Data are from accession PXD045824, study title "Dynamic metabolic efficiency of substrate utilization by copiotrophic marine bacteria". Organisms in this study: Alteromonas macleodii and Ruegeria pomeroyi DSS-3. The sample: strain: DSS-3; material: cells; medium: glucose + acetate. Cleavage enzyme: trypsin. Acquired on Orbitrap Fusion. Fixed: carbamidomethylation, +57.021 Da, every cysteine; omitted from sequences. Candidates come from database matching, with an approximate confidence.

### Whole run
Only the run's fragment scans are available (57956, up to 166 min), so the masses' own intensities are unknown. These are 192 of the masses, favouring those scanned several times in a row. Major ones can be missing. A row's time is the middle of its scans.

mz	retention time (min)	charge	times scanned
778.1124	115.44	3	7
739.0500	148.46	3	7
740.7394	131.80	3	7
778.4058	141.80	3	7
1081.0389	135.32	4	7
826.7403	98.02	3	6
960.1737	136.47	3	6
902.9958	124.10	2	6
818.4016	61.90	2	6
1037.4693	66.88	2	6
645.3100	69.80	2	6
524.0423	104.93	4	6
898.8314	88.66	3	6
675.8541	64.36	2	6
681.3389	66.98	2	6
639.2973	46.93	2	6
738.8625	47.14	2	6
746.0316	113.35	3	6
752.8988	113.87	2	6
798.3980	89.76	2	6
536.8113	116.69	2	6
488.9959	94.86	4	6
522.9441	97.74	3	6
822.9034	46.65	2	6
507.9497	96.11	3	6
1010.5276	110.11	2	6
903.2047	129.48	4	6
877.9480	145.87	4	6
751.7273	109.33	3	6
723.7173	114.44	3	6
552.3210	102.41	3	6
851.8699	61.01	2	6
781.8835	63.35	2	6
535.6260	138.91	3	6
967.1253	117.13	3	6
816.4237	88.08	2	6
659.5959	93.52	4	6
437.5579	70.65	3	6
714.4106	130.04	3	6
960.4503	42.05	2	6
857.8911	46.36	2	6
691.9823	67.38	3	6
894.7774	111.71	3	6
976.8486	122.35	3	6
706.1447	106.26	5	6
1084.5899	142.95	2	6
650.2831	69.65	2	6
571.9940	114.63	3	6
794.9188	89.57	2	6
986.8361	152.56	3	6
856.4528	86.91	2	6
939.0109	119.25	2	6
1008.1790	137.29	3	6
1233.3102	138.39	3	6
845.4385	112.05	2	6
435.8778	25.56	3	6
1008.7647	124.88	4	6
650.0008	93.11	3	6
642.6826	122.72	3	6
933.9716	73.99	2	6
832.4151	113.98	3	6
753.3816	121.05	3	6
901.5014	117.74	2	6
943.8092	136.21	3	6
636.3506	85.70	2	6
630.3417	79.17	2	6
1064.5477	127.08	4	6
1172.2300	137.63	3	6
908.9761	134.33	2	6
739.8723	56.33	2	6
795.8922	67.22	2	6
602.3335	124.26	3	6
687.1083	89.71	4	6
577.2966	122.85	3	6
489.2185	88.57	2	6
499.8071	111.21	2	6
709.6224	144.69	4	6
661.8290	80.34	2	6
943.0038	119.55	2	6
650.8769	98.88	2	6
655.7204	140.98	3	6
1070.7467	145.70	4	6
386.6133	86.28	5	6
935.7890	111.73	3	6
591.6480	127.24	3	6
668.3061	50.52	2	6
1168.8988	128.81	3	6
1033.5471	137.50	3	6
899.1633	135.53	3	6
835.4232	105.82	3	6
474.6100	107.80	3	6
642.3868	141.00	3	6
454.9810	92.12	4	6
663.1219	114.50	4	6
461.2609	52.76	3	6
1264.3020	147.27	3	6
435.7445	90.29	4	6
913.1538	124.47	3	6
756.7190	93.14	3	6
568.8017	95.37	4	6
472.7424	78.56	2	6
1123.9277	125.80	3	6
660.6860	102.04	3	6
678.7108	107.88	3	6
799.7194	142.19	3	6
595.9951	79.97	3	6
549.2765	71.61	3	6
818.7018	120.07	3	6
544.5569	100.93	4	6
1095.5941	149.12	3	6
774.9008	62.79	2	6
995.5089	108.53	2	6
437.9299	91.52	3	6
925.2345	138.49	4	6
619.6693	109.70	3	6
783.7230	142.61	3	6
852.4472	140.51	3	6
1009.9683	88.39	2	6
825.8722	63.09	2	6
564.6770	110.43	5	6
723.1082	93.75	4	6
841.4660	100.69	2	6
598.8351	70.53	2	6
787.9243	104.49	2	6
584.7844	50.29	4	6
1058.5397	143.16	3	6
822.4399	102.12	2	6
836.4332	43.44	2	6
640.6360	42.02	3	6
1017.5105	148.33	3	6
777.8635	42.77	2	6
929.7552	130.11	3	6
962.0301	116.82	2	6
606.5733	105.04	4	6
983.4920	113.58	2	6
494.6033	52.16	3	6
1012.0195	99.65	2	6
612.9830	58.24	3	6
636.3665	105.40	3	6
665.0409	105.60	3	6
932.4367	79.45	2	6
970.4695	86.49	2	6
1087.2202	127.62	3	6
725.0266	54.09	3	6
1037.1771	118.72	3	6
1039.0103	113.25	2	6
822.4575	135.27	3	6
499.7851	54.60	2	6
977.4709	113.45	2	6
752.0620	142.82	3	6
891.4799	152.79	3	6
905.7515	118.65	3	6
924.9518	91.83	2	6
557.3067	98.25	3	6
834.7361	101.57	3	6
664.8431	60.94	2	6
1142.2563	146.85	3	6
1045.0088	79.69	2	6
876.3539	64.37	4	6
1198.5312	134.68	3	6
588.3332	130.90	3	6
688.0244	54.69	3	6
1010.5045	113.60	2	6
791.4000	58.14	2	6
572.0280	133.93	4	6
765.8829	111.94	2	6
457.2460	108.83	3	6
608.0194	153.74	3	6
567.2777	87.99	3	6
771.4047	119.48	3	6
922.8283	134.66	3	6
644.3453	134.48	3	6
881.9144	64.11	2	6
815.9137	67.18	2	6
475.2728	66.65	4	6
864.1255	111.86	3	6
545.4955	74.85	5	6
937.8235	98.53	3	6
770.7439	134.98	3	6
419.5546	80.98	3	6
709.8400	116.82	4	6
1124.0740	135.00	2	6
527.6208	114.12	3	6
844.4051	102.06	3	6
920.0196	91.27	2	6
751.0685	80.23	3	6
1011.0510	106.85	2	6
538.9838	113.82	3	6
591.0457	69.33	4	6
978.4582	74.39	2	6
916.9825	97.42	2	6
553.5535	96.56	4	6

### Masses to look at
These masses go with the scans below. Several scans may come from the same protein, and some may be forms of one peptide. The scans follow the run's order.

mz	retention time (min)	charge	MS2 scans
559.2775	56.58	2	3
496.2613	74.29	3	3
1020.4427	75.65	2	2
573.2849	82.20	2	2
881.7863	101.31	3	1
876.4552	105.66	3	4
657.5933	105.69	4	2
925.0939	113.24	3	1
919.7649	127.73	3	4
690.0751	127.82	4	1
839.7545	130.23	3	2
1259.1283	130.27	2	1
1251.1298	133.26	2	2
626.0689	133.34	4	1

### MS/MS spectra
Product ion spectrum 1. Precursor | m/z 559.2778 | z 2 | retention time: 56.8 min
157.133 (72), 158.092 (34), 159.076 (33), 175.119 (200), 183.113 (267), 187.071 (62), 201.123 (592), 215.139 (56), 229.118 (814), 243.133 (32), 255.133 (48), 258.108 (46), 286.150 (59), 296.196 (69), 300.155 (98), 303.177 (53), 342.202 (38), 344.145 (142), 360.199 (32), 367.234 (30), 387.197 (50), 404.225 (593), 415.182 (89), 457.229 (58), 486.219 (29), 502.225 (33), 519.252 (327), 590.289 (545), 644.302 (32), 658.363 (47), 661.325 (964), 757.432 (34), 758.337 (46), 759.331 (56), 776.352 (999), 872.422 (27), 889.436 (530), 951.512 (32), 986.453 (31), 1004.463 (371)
Putative IDs: {"LDLDAADTQR": "almost certain"}
Fragment annotation: 158.092 [y1-NH3]; 159.076 [int DA-CO]; 175.119 [y1]; 187.071 [int DA]; 201.123 [a2]; 229.118 [b2]; 258.108 [int DAA]; 286.150 [y2-NH3]; 300.155 [int LDA]; 303.177 [y2]; 342.202 [b3]; 344.145 [int DLD]; 387.197 [y3-NH3]; 404.225 [y3]; 415.182 [int DLDA]; 457.229 [b4]; 502.225 [y4-NH3]; 519.252 [y4]; 590.289 [y5]; 644.302 [y6-NH3]; 661.325 [y6]; 758.337 [y7-H2O]; 759.331 [y7-NH3]; 776.352 [y7]; 889.436 [y8]; 986.453 [y9-H2O]; 1004.463 [y9]
Likely co-fragmented peptide: IEINEQGHVLANGQR, charge 3, m/z 559.96; its peaks: 243.133 [b2]; 360.199 [y3]; 658.363 [y6]; 757.432 [y7]; 951.512 [y9]

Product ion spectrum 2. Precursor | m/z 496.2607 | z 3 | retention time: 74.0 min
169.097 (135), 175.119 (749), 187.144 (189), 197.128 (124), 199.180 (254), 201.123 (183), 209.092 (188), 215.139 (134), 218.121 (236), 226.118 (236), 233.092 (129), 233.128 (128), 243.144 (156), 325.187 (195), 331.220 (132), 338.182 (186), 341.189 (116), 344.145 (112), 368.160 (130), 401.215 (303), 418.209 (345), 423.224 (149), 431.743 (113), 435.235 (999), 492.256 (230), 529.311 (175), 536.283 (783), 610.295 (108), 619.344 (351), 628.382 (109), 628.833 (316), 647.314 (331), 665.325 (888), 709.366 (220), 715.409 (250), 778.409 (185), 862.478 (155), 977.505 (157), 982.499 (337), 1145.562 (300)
Putative IDs: {"VNKYGFIETPYR": "almost certain"}
Fragment annotation: 175.119 [y1]; 218.121 [y3 2+]; 243.144 [int NK]; 325.187 [b3-NH3]; 338.182 [y2]; 368.160 [int YGF]; 418.209 [y3-NH3]; 435.235 [y3]; 536.283 [y4]; 647.314 [y5-H2O]; 665.325 [y5]; 709.366 [b6]; 778.409 [y6]; 982.499 [y8]; 1145.562 [y9]
Likely co-fragmented peptide: YDDLDFSVKPER, charge 3, m/z 495.24; its peaks: 401.215 [y3]; 529.311 [y4]; 628.382 [y5]; 715.409 [y6]; 862.478 [y7]; 977.505 [y8]

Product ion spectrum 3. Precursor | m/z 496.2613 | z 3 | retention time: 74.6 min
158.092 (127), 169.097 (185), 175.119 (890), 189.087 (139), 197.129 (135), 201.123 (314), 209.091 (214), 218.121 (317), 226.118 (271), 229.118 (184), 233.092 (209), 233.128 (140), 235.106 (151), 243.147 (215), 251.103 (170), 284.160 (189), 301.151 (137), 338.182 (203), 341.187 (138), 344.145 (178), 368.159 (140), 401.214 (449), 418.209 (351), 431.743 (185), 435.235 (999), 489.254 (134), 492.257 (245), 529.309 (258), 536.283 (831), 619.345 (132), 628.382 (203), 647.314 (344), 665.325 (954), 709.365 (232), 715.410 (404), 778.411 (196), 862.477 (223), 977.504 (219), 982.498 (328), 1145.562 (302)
The same precursor as scan 2. Recurring here: that scan's y2, y3, y3 2+, y4, y5, y6, y8 and y9.
Putative IDs: {"VNKYGFIETPYR": "almost certain"}
Fragment annotation: 158.092 [y1-NH3]; 175.119 [y1]; 218.121 [y3 2+]; 243.147 [int NK]; 338.182 [y2]; 368.159 [int YGF]; 418.209 [y3-NH3]; 435.235 [y3]; 536.283 [y4]; 647.314 [y5-H2O]; 665.325 [y5]; 709.365 [b6]; 778.411 [y6]; 982.498 [y8]; 1145.562 [y9]

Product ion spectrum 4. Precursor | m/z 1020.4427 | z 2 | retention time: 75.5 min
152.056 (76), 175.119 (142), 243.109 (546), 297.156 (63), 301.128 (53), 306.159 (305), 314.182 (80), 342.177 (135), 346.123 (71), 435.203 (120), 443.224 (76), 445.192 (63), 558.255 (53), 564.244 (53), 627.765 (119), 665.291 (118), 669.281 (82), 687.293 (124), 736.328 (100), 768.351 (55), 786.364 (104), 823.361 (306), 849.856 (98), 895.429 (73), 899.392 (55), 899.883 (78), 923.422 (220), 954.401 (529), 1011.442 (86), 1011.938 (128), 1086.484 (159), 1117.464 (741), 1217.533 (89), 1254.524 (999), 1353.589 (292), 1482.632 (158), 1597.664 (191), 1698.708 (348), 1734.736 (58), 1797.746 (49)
Putative IDs: {"GGQVTDEVHYMSATEEMR": "almost certain"}
Fragment annotation: 175.119 [y1]; 243.109 [b3]; 301.128 [int HY]; 306.159 [y2]; 314.182 [a4]; 342.177 [b4]; 346.123 [int TDE]; 435.203 [y3]; 443.224 [b5]; 445.192 [int VTDE]; 558.255 [b6]; 564.244 [y4]; 627.765 [y10 2+]; 665.291 [y5]; 669.281 [b7-H2O]; 687.293 [b7]; 736.328 [y6]; 768.351 [b8-H2O]; 786.364 [b8]; 823.361 [y7]; 849.856 [y14 2+]; 895.429 [a9]; 899.392 [y15 2+]; 923.422 [b9]; 954.401 [y8]; 1011.442 [precursor-H2O 2+]; 1011.938 [precursor-NH3 2+]; 1086.484 [b10]; 1117.464 [y9]; 1217.533 [b11]; 1254.524 [y10]; 1353.589 [y11]; 1482.632 [y12]; 1597.664 [y13]; 1698.708 [y14]; 1734.736 [b16]

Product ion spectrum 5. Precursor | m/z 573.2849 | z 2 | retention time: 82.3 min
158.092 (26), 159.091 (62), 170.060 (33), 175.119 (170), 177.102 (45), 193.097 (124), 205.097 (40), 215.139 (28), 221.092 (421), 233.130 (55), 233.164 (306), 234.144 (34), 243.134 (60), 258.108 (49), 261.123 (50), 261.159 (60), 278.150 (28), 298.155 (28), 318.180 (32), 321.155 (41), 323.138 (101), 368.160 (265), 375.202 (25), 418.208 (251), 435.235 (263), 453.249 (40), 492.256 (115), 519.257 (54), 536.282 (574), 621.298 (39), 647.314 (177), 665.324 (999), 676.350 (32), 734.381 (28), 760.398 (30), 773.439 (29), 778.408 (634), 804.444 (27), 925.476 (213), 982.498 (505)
Against scan 2, the neutral mass is about 341.21 Da lighter. Recurring here: that scan's y1, y3, y4, y5, y6 and y8. Moved by the same mass: scan 2's b6 to 368.160 (b3 here).
Putative IDs: {"YGFIETPYR": "almost certain"}
Fragment annotation: 158.092 [y1-NH3]; 175.119 [y1]; 177.102 [int GF-CO]; 193.097 [a2]; 205.097 [int GF]; 215.139 [int IE-CO]; 221.092 [b2]; 233.130 [int PY-CO]; 233.164 [int FI-CO]; 243.134 [int IE]; 261.123 [int PY]; 261.159 [int FI]; 318.180 [int GFI]; 321.155 [y2-NH3]; 368.160 [b3]; 418.208 [y3-NH3]; 435.235 [y3]; 519.257 [y4-NH3]; 536.282 [y4]; 647.314 [y5-H2O]; 665.324 [y5]; 760.398 [y6-H2O]; 778.408 [y6]; 925.476 [y7]; 982.498 [y8]

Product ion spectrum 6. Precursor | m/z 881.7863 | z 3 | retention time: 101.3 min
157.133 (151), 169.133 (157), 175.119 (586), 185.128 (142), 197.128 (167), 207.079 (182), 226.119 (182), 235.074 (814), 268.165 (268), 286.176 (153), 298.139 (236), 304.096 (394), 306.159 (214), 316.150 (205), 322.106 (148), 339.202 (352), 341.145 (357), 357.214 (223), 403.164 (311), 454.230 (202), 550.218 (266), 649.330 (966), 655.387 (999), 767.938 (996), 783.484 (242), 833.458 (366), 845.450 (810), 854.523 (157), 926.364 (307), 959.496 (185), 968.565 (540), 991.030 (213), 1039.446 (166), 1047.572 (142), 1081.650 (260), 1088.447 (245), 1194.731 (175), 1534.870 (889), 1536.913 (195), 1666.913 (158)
Putative IDs: {"M(ox)SSVEIDTVMPQDLINAKPAAAAVR": "almost certain"}
Fragment annotation: 175.119 [y1]; 207.079 [a2]; 226.119 [int PQ]; 235.074 [b2]; 298.139 [int SVE-H2O]; 304.096 [b3-H2O]; 316.150 [int SVE]; 322.106 [b3]; 341.145 [int PQD]; 403.164 [b4-H2O]; 454.230 [int PQDL]; 550.218 [b5]; 655.387 [y7]; 767.938 [y15 2+]; 783.484 [y8]; 833.458 [y16 2+]; 854.523 [y9]; 968.565 [y10]; 991.030 [y19 2+]; 1047.572 [y20 2+]; 1081.650 [y11]; 1194.731 [y12]; 1534.870 [y15]

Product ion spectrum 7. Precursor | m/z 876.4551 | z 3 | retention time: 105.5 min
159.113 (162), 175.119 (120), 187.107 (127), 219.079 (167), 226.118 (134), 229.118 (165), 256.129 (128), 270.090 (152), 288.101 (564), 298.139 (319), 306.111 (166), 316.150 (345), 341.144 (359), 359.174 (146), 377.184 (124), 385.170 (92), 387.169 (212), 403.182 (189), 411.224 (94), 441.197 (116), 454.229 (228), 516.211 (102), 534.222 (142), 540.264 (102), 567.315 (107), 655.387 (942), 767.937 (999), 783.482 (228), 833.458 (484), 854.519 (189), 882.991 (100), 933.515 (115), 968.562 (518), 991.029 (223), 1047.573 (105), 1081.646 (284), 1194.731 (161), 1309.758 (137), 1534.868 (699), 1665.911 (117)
Against scan 6, this peptide measures about 15.99 Da lighter. Recurring here: scan 6's y10, y11, y12, y15, y15 2+, y16 2+, y19 2+ and y20 2+. Moved by the same mass: that scan's b2 to 219.079, b3 to 306.111, b5 to 534.222.
Putative IDs: {"MSSVEIDTVMPQDLINAKPAAAAVR": "almost certain"}
Fragment annotation: 159.113 [int SV-CO]; 175.119 [y1]; 187.107 [int SV]; 219.079 [b2]; 226.118 [int PQ]; 229.118 [int VE]; 288.101 [b3-H2O]; 298.139 [int SVE-H2O]; 306.111 [b3]; 316.150 [int SVE]; 341.144 [int PQD]; 387.169 [b4-H2O]; 403.182 [int SSVE]; 454.229 [int PQDL]; 516.211 [b5-H2O]; 534.222 [b5]; 567.315 [int PQDLI]; 655.387 [y7]; 767.937 [y15 2+]; 783.482 [y8]; 833.458 [y16 2+]; 854.519 [y9]; 882.991 [y17 2+]; 933.515 [y18 2+]; 968.562 [y10]; 991.029 [y19 2+]; 1047.573 [y20 2+]; 1081.646 [y11]; 1194.731 [y12]; 1309.758 [y13]; 1534.868 [y15]; 1665.911 [y16]

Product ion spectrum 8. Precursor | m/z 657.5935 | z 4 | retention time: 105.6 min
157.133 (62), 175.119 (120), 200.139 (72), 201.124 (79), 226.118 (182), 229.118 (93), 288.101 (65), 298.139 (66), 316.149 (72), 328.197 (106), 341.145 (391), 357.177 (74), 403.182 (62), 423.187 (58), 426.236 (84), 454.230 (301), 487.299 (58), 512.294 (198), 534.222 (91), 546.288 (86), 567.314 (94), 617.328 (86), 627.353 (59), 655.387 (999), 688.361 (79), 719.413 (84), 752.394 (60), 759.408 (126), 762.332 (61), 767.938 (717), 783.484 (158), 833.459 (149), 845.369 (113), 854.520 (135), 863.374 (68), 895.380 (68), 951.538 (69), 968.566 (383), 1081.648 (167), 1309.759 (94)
Same neutral mass as scan 7, in a different charge state and at about the same time. Recurring here: that scan's y7, y8, y9, y10, y11, y13, y15 2+ and y16 2+.
Putative IDs: {"MSSVEIDTVMPQDLINAKPAAAAVR": "almost certain"}
Fragment annotation: 175.119 [y1]; 200.139 [int AK]; 201.124 [int TV]; 226.118 [int PQ]; 229.118 [int VE]; 288.101 [b3-H2O]; 298.139 [int SVE-H2O]; 316.149 [int SVE]; 328.197 [y7 2+]; 341.145 [int PQD]; 357.177 [int QDL]; 403.182 [int SSVE]; 454.230 [int PQDL]; 487.299 [y5]; 512.294 [y15 3+]; 534.222 [b5]; 567.314 [int PQDLI]; 655.387 [y7]; 719.413 [y14 2+]; 762.332 [b7]; 767.938 [y15 2+]; 783.484 [y8]; 833.459 [y16 2+]; 845.369 [b8-H2O]; 854.520 [y9]; 863.374 [b8]; 951.538 [y10-NH3]; 968.566 [y10]; 1081.648 [y11]; 1309.759 [y13]

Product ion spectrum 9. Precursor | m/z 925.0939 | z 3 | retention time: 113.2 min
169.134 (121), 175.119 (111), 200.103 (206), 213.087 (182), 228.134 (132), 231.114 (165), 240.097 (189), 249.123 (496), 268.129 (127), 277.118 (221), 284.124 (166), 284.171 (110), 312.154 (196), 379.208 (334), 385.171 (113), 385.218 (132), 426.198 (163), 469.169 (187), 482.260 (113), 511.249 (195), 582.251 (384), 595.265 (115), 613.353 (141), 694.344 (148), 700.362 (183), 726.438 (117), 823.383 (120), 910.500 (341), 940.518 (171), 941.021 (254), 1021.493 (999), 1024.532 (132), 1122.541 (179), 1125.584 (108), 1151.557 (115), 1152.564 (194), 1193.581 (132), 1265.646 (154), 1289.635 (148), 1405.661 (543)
Putative IDs: {"EFFGSSQLSQFM(ox)DQTNPLSEVTHK": "highly likely"}
Fragment annotation: 249.123 [a2]; 277.118 [b2]; 284.171 [y2]; 385.218 [y3]; 700.362 [y6]; 823.383 [y14-NH3 2+]; 910.500 [y8]; 1024.532 [y9]; 1125.584 [y10]

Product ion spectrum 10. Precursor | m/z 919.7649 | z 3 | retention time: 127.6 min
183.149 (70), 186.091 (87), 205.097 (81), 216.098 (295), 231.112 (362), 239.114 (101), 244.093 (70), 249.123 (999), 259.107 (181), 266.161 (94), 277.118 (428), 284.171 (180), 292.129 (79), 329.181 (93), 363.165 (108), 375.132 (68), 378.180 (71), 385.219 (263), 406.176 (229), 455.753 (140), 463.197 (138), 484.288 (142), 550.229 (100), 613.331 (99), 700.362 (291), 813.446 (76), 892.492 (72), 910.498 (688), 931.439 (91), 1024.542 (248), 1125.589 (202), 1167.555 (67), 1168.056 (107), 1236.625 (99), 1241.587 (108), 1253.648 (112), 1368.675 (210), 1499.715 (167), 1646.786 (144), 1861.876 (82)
Against scan 9, the neutral mass is about 15.99 Da lighter. Shared peaks include that scan's b2, y2, y3, y6, y8, y9 and y10.
Putative IDs: {"EFFGSSQLSQFMDQTNPLSEVTHK": "almost certain"}
Fragment annotation: 205.097 [int FG]; 216.098 [int SQ]; 239.114 [int TH]; 244.093 [int DQ]; 249.123 [a2]; 259.107 [b2-H2O]; 266.161 [y2-H2O]; 277.118 [b2]; 284.171 [y2]; 292.129 [int FGS]; 329.181 [int SQL]; 363.165 [int SQF]; 375.132 [int MDQ]; 385.219 [y3]; 406.176 [b3-H2O]; 455.753 [y8 2+]; 463.197 [b4-H2O]; 484.288 [y4]; 550.229 [b5-H2O]; 613.331 [y5]; 700.362 [y6]; 813.446 [y7]; 892.492 [y8-H2O]; 910.498 [y8]; 931.439 [y16 2+]; 1024.542 [y9]; 1125.589 [y10]; 1167.555 [y21 2+]; 1168.056 [y21 2+ iso1]; 1236.625 [y11-NH3]; 1253.648 [y11]; 1368.675 [y12]; 1499.715 [y13]; 1646.786 [y14]; 1861.876 [y16]

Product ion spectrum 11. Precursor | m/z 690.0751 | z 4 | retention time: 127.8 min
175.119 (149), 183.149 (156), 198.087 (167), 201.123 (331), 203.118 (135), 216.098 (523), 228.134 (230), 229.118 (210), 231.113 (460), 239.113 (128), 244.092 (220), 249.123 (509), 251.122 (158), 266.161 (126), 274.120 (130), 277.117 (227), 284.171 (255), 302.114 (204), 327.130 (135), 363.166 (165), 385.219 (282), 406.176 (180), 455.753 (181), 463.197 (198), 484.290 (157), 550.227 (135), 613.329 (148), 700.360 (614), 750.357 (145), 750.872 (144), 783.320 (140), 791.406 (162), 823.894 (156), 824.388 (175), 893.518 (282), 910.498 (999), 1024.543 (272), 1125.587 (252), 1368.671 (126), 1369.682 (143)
The same neutral mass as scan 10, in a different charge state and at about the same time. Recurring here: scan 10's y4, y5, y6, y8, y8 2+, y9, y10 and y12.
Putative IDs: {"EFFGSSQLSQFMDQTNPLSEVTHK": "almost certain"}
Fragment annotation: 198.087 [int SQ-H2O]; 201.123 [int LS]; 216.098 [int SQ]; 229.118 [int EV]; 239.113 [int TH]; 244.092 [int DQ]; 249.123 [a2]; 266.161 [y2-H2O]; 277.117 [b2]; 284.171 [y2]; 363.166 [int SQF]; 385.219 [y3]; 406.176 [b3-H2O]; 455.753 [y8 2+]; 463.197 [b4-H2O]; 484.290 [y4]; 550.227 [b5-H2O]; 613.329 [y5]; 700.360 [y6]; 750.357 [y13 2+]; 823.894 [y14 2+]; 824.388 [y14 2+ iso1]; 910.498 [y8]; 1024.543 [y9]; 1125.587 [y10]; 1368.671 [y12]; 1369.682 [y12 iso1]

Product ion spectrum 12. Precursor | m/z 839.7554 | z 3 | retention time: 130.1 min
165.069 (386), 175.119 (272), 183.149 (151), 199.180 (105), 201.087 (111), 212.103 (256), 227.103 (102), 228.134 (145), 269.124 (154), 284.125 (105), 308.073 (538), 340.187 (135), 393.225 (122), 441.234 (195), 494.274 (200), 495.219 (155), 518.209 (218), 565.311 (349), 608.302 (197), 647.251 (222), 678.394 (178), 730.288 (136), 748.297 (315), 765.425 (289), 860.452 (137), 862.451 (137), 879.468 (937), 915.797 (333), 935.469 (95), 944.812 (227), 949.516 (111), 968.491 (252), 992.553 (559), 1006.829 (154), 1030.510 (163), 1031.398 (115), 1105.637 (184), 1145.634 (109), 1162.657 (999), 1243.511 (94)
Putative IDs: {"M(ox)CPIETPEGPNIGLINSLATFAR": "almost certain"}
Fragment annotation: 175.119 [y1]; 212.103 [int PN]; 227.103 [int PE]; 228.134 [int NI]; 269.124 [int GPN]; 284.125 [int PEG]; 308.073 [b2]; 340.187 [int PIE]; 393.225 [y3]; 441.234 [int PIET]; 494.274 [y4]; 495.219 [int PEGPN]; 518.209 [b4]; 565.311 [y5]; 608.302 [int PEGPNI]; 647.251 [b5]; 678.394 [y6]; 730.288 [b6-H2O]; 748.297 [b6]; 765.425 [y7]; 879.468 [y8]; 992.553 [y9]; 1105.637 [y10]; 1145.634 [y11-NH3]; 1162.657 [y11]

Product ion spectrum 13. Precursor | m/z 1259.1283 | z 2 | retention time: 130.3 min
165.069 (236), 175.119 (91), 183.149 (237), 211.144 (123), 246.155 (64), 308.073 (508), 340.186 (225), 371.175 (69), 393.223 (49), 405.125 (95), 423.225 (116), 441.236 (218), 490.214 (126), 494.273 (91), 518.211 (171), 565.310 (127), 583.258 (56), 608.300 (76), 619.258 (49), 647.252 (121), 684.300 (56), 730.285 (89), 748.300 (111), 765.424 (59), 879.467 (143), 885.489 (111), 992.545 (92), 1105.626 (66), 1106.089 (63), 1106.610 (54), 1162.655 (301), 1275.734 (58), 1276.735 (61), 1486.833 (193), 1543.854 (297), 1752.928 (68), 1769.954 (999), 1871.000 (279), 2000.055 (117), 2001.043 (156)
The same neutral mass as scan 12, at another charge and at about the same time. Recurring here: scan 12's y3, y4, y5, y7, y8, y9, y10 and y11.
Putative IDs: {"M(ox)CPIETPEGPNIGLINSLATFAR": "almost certain"}
Fragment annotation: 175.119 [y1]; 183.149 [int PI-CO]; 211.144 [int PI]; 246.155 [y2]; 308.073 [b2]; 340.186 [int PIE]; 371.175 [int CPI]; 393.223 [y3]; 405.125 [b3]; 441.236 [int PIET]; 490.214 [a4]; 494.273 [y4]; 518.211 [b4]; 565.310 [y5]; 608.300 [int PEGPNI]; 619.258 [a5]; 647.252 [b5]; 684.300 [b6-CH4SO]; 730.285 [b6-H2O]; 748.300 [b6]; 765.424 [y7]; 879.467 [y8]; 885.489 [y17 2+]; 992.545 [y9]; 1105.626 [y10]; 1162.655 [y11]; 1275.734 [y12]; 1276.735 [y12 iso1]; 1486.833 [y14]; 1543.854 [y15]; 1752.928 [y17-NH3]; 1769.954 [y17]; 1871.000 [y18]; 2000.055 [y19]; 2001.043 [y19 iso1]

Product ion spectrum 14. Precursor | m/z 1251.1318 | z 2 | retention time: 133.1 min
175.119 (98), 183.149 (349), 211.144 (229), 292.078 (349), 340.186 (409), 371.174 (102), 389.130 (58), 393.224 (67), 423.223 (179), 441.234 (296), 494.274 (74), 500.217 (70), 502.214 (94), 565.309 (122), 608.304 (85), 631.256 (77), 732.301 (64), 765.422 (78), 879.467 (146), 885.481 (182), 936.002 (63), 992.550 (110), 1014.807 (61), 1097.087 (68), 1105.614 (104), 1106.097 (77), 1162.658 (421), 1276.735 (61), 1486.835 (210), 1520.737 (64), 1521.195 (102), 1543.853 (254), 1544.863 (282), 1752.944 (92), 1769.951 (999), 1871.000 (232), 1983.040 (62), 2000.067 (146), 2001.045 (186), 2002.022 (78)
Against scan 13, this peptide measures about 15.99 Da lighter. The peaks in common include scan 13's y8, y9, y11, y14, y15, y17, y17 2+ and y18. Moved by the same mass: that scan's b2 to 292.078, b3 to 389.130, b4 to 502.214, b5 to 631.256, b6 to 732.301.
Putative IDs: {"MCPIETPEGPNIGLINSLATFAR": "almost certain"}
Fragment annotation: 175.119 [y1]; 183.149 [int PI-CO]; 211.144 [int PI]; 292.078 [b2]; 340.186 [int PIE]; 371.174 [int CPI]; 389.130 [b3]; 393.224 [y3]; 441.234 [int PIET]; 494.274 [y4]; 500.217 [int CPIE]; 502.214 [b4]; 565.309 [y5]; 608.304 [int PEGPNI]; 631.256 [b5]; 732.301 [b6]; 765.422 [y7]; 879.467 [y8]; 885.481 [y17 2+]; 936.002 [y18 2+]; 992.550 [y9]; 1097.087 [y21-NH3 2+]; 1162.658 [y11]; 1486.835 [y14]; 1543.853 [y15]; 1544.863 [y15 iso1]; 1769.951 [y17]; 1871.000 [y18]

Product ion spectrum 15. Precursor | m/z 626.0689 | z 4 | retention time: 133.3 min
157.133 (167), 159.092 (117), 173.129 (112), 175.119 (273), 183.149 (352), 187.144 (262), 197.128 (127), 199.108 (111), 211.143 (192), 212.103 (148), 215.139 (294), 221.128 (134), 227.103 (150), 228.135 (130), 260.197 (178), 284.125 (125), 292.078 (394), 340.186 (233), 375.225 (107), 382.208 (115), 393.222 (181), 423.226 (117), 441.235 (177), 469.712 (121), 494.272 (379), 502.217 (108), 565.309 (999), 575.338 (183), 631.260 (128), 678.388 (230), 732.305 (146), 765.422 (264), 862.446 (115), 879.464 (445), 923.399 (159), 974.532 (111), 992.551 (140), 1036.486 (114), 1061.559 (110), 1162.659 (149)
Same neutral mass as scan 14, in a different charge state and at about the same time. The peaks in common include scan 14's y1, y3, y4, y5, y7, y8, y9 and y11.
Putative IDs: {"MCPIETPEGPNIGLINSLATFAR": "almost certain"}
Fragment annotation: 175.119 [y1]; 183.149 [int PI-CO]; 199.108 [int TP]; 211.143 [int PI]; 212.103 [int PN]; 227.103 [int PE]; 228.135 [int NI]; 284.125 [int PEG]; 292.078 [b2]; 340.186 [int PIE]; 382.208 [int GPNI]; 393.222 [y3]; 441.235 [int PIET]; 494.272 [y4]; 502.217 [b4]; 565.309 [y5]; 631.260 [b5]; 678.388 [y6]; 732.305 [b6]; 765.422 [y7]; 862.446 [y8-NH3]; 879.464 [y8]; 974.532 [y9-H2O]; 992.551 [y9]; 1162.659 [y11]

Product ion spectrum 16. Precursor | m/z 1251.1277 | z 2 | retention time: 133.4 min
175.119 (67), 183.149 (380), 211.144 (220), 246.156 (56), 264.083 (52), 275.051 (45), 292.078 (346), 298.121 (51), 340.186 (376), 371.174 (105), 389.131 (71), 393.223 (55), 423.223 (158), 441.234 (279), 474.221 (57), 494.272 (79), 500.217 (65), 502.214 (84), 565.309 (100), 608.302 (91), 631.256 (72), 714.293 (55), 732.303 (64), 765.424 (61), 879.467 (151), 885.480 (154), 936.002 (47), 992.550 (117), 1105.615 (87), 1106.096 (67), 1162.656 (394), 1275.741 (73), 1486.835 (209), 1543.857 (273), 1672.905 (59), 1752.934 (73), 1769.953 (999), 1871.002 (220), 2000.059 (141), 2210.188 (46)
Same neutral mass as scan 15, at another charge and at about the same time. Shared peaks include scan 15's y1, y3, y4, y5, y7, y8, y9 and y11.
Putative IDs: {"MCPIETPEGPNIGLINSLATFAR": "almost certain"}
Fragment annotation: 175.119 [y1]; 183.149 [int PI-CO]; 211.144 [int PI]; 246.156 [y2]; 264.083 [a2]; 292.078 [b2]; 340.186 [int PIE]; 371.174 [int CPI]; 389.131 [b3]; 393.223 [y3]; 441.234 [int PIET]; 474.221 [a4]; 494.272 [y4]; 500.217 [int CPIE]; 502.214 [b4]; 565.309 [y5]; 608.302 [int PEGPNI]; 631.256 [b5]; 714.293 [b6-H2O]; 732.303 [b6]; 765.424 [y7]; 879.467 [y8]; 885.480 [y17 2+]; 936.002 [y18 2+]; 992.550 [y9]; 1162.656 [y11]; 1275.741 [y12]; 1486.835 [y14]; 1543.857 [y15]; 1672.905 [y16]; 1752.934 [y17-NH3]; 1769.953 [y17]; 1871.002 [y18]; 2000.059 [y19]; 2210.188 [y21]

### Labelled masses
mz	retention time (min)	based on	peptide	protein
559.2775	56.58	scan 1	LDLDAADTQR	rpoB
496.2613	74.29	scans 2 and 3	VNKYGFIETPYR	rpoB
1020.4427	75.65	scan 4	GGQVTDEVHYMSATEEMR	rpoB
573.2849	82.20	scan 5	YGFIETPYR	rpoB
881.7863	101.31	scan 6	M(ox)SSVEIDTVMPQDLINAKPAAAAVR	rpoB
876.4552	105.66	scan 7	MSSVEIDTVMPQDLINAKPAAAAVR	rpoB
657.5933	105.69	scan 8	MSSVEIDTVMPQDLINAKPAAAAVR	rpoB
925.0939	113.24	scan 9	EFFGSSQLSQFM(ox)DQTNPLSEVTHK	rpoB
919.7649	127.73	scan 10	EFFGSSQLSQFMDQTNPLSEVTHK	rpoB
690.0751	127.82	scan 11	EFFGSSQLSQFMDQTNPLSEVTHK	rpoB
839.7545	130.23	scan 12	M(ox)CPIETPEGPNIGLINSLATFAR	rpoB
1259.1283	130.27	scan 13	M(ox)CPIETPEGPNIGLINSLATFAR	rpoB
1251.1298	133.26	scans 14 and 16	MCPIETPEGPNIGLINSLATFAR	rpoB
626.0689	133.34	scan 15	MCPIETPEGPNIGLINSLATFAR	rpoB

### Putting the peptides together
- Scans 1, 2, 3, 4, 5, 6, 7, 8, 9, 10, 11, 12, 13, 14, 15 and 16: 7 peptides of DNA-directed RNA polymerase subunit beta (rpoB, Q5LMQ5). These scans cover residues 429-438, 499-547, 578-612 and 616-633 of its 1378 residues.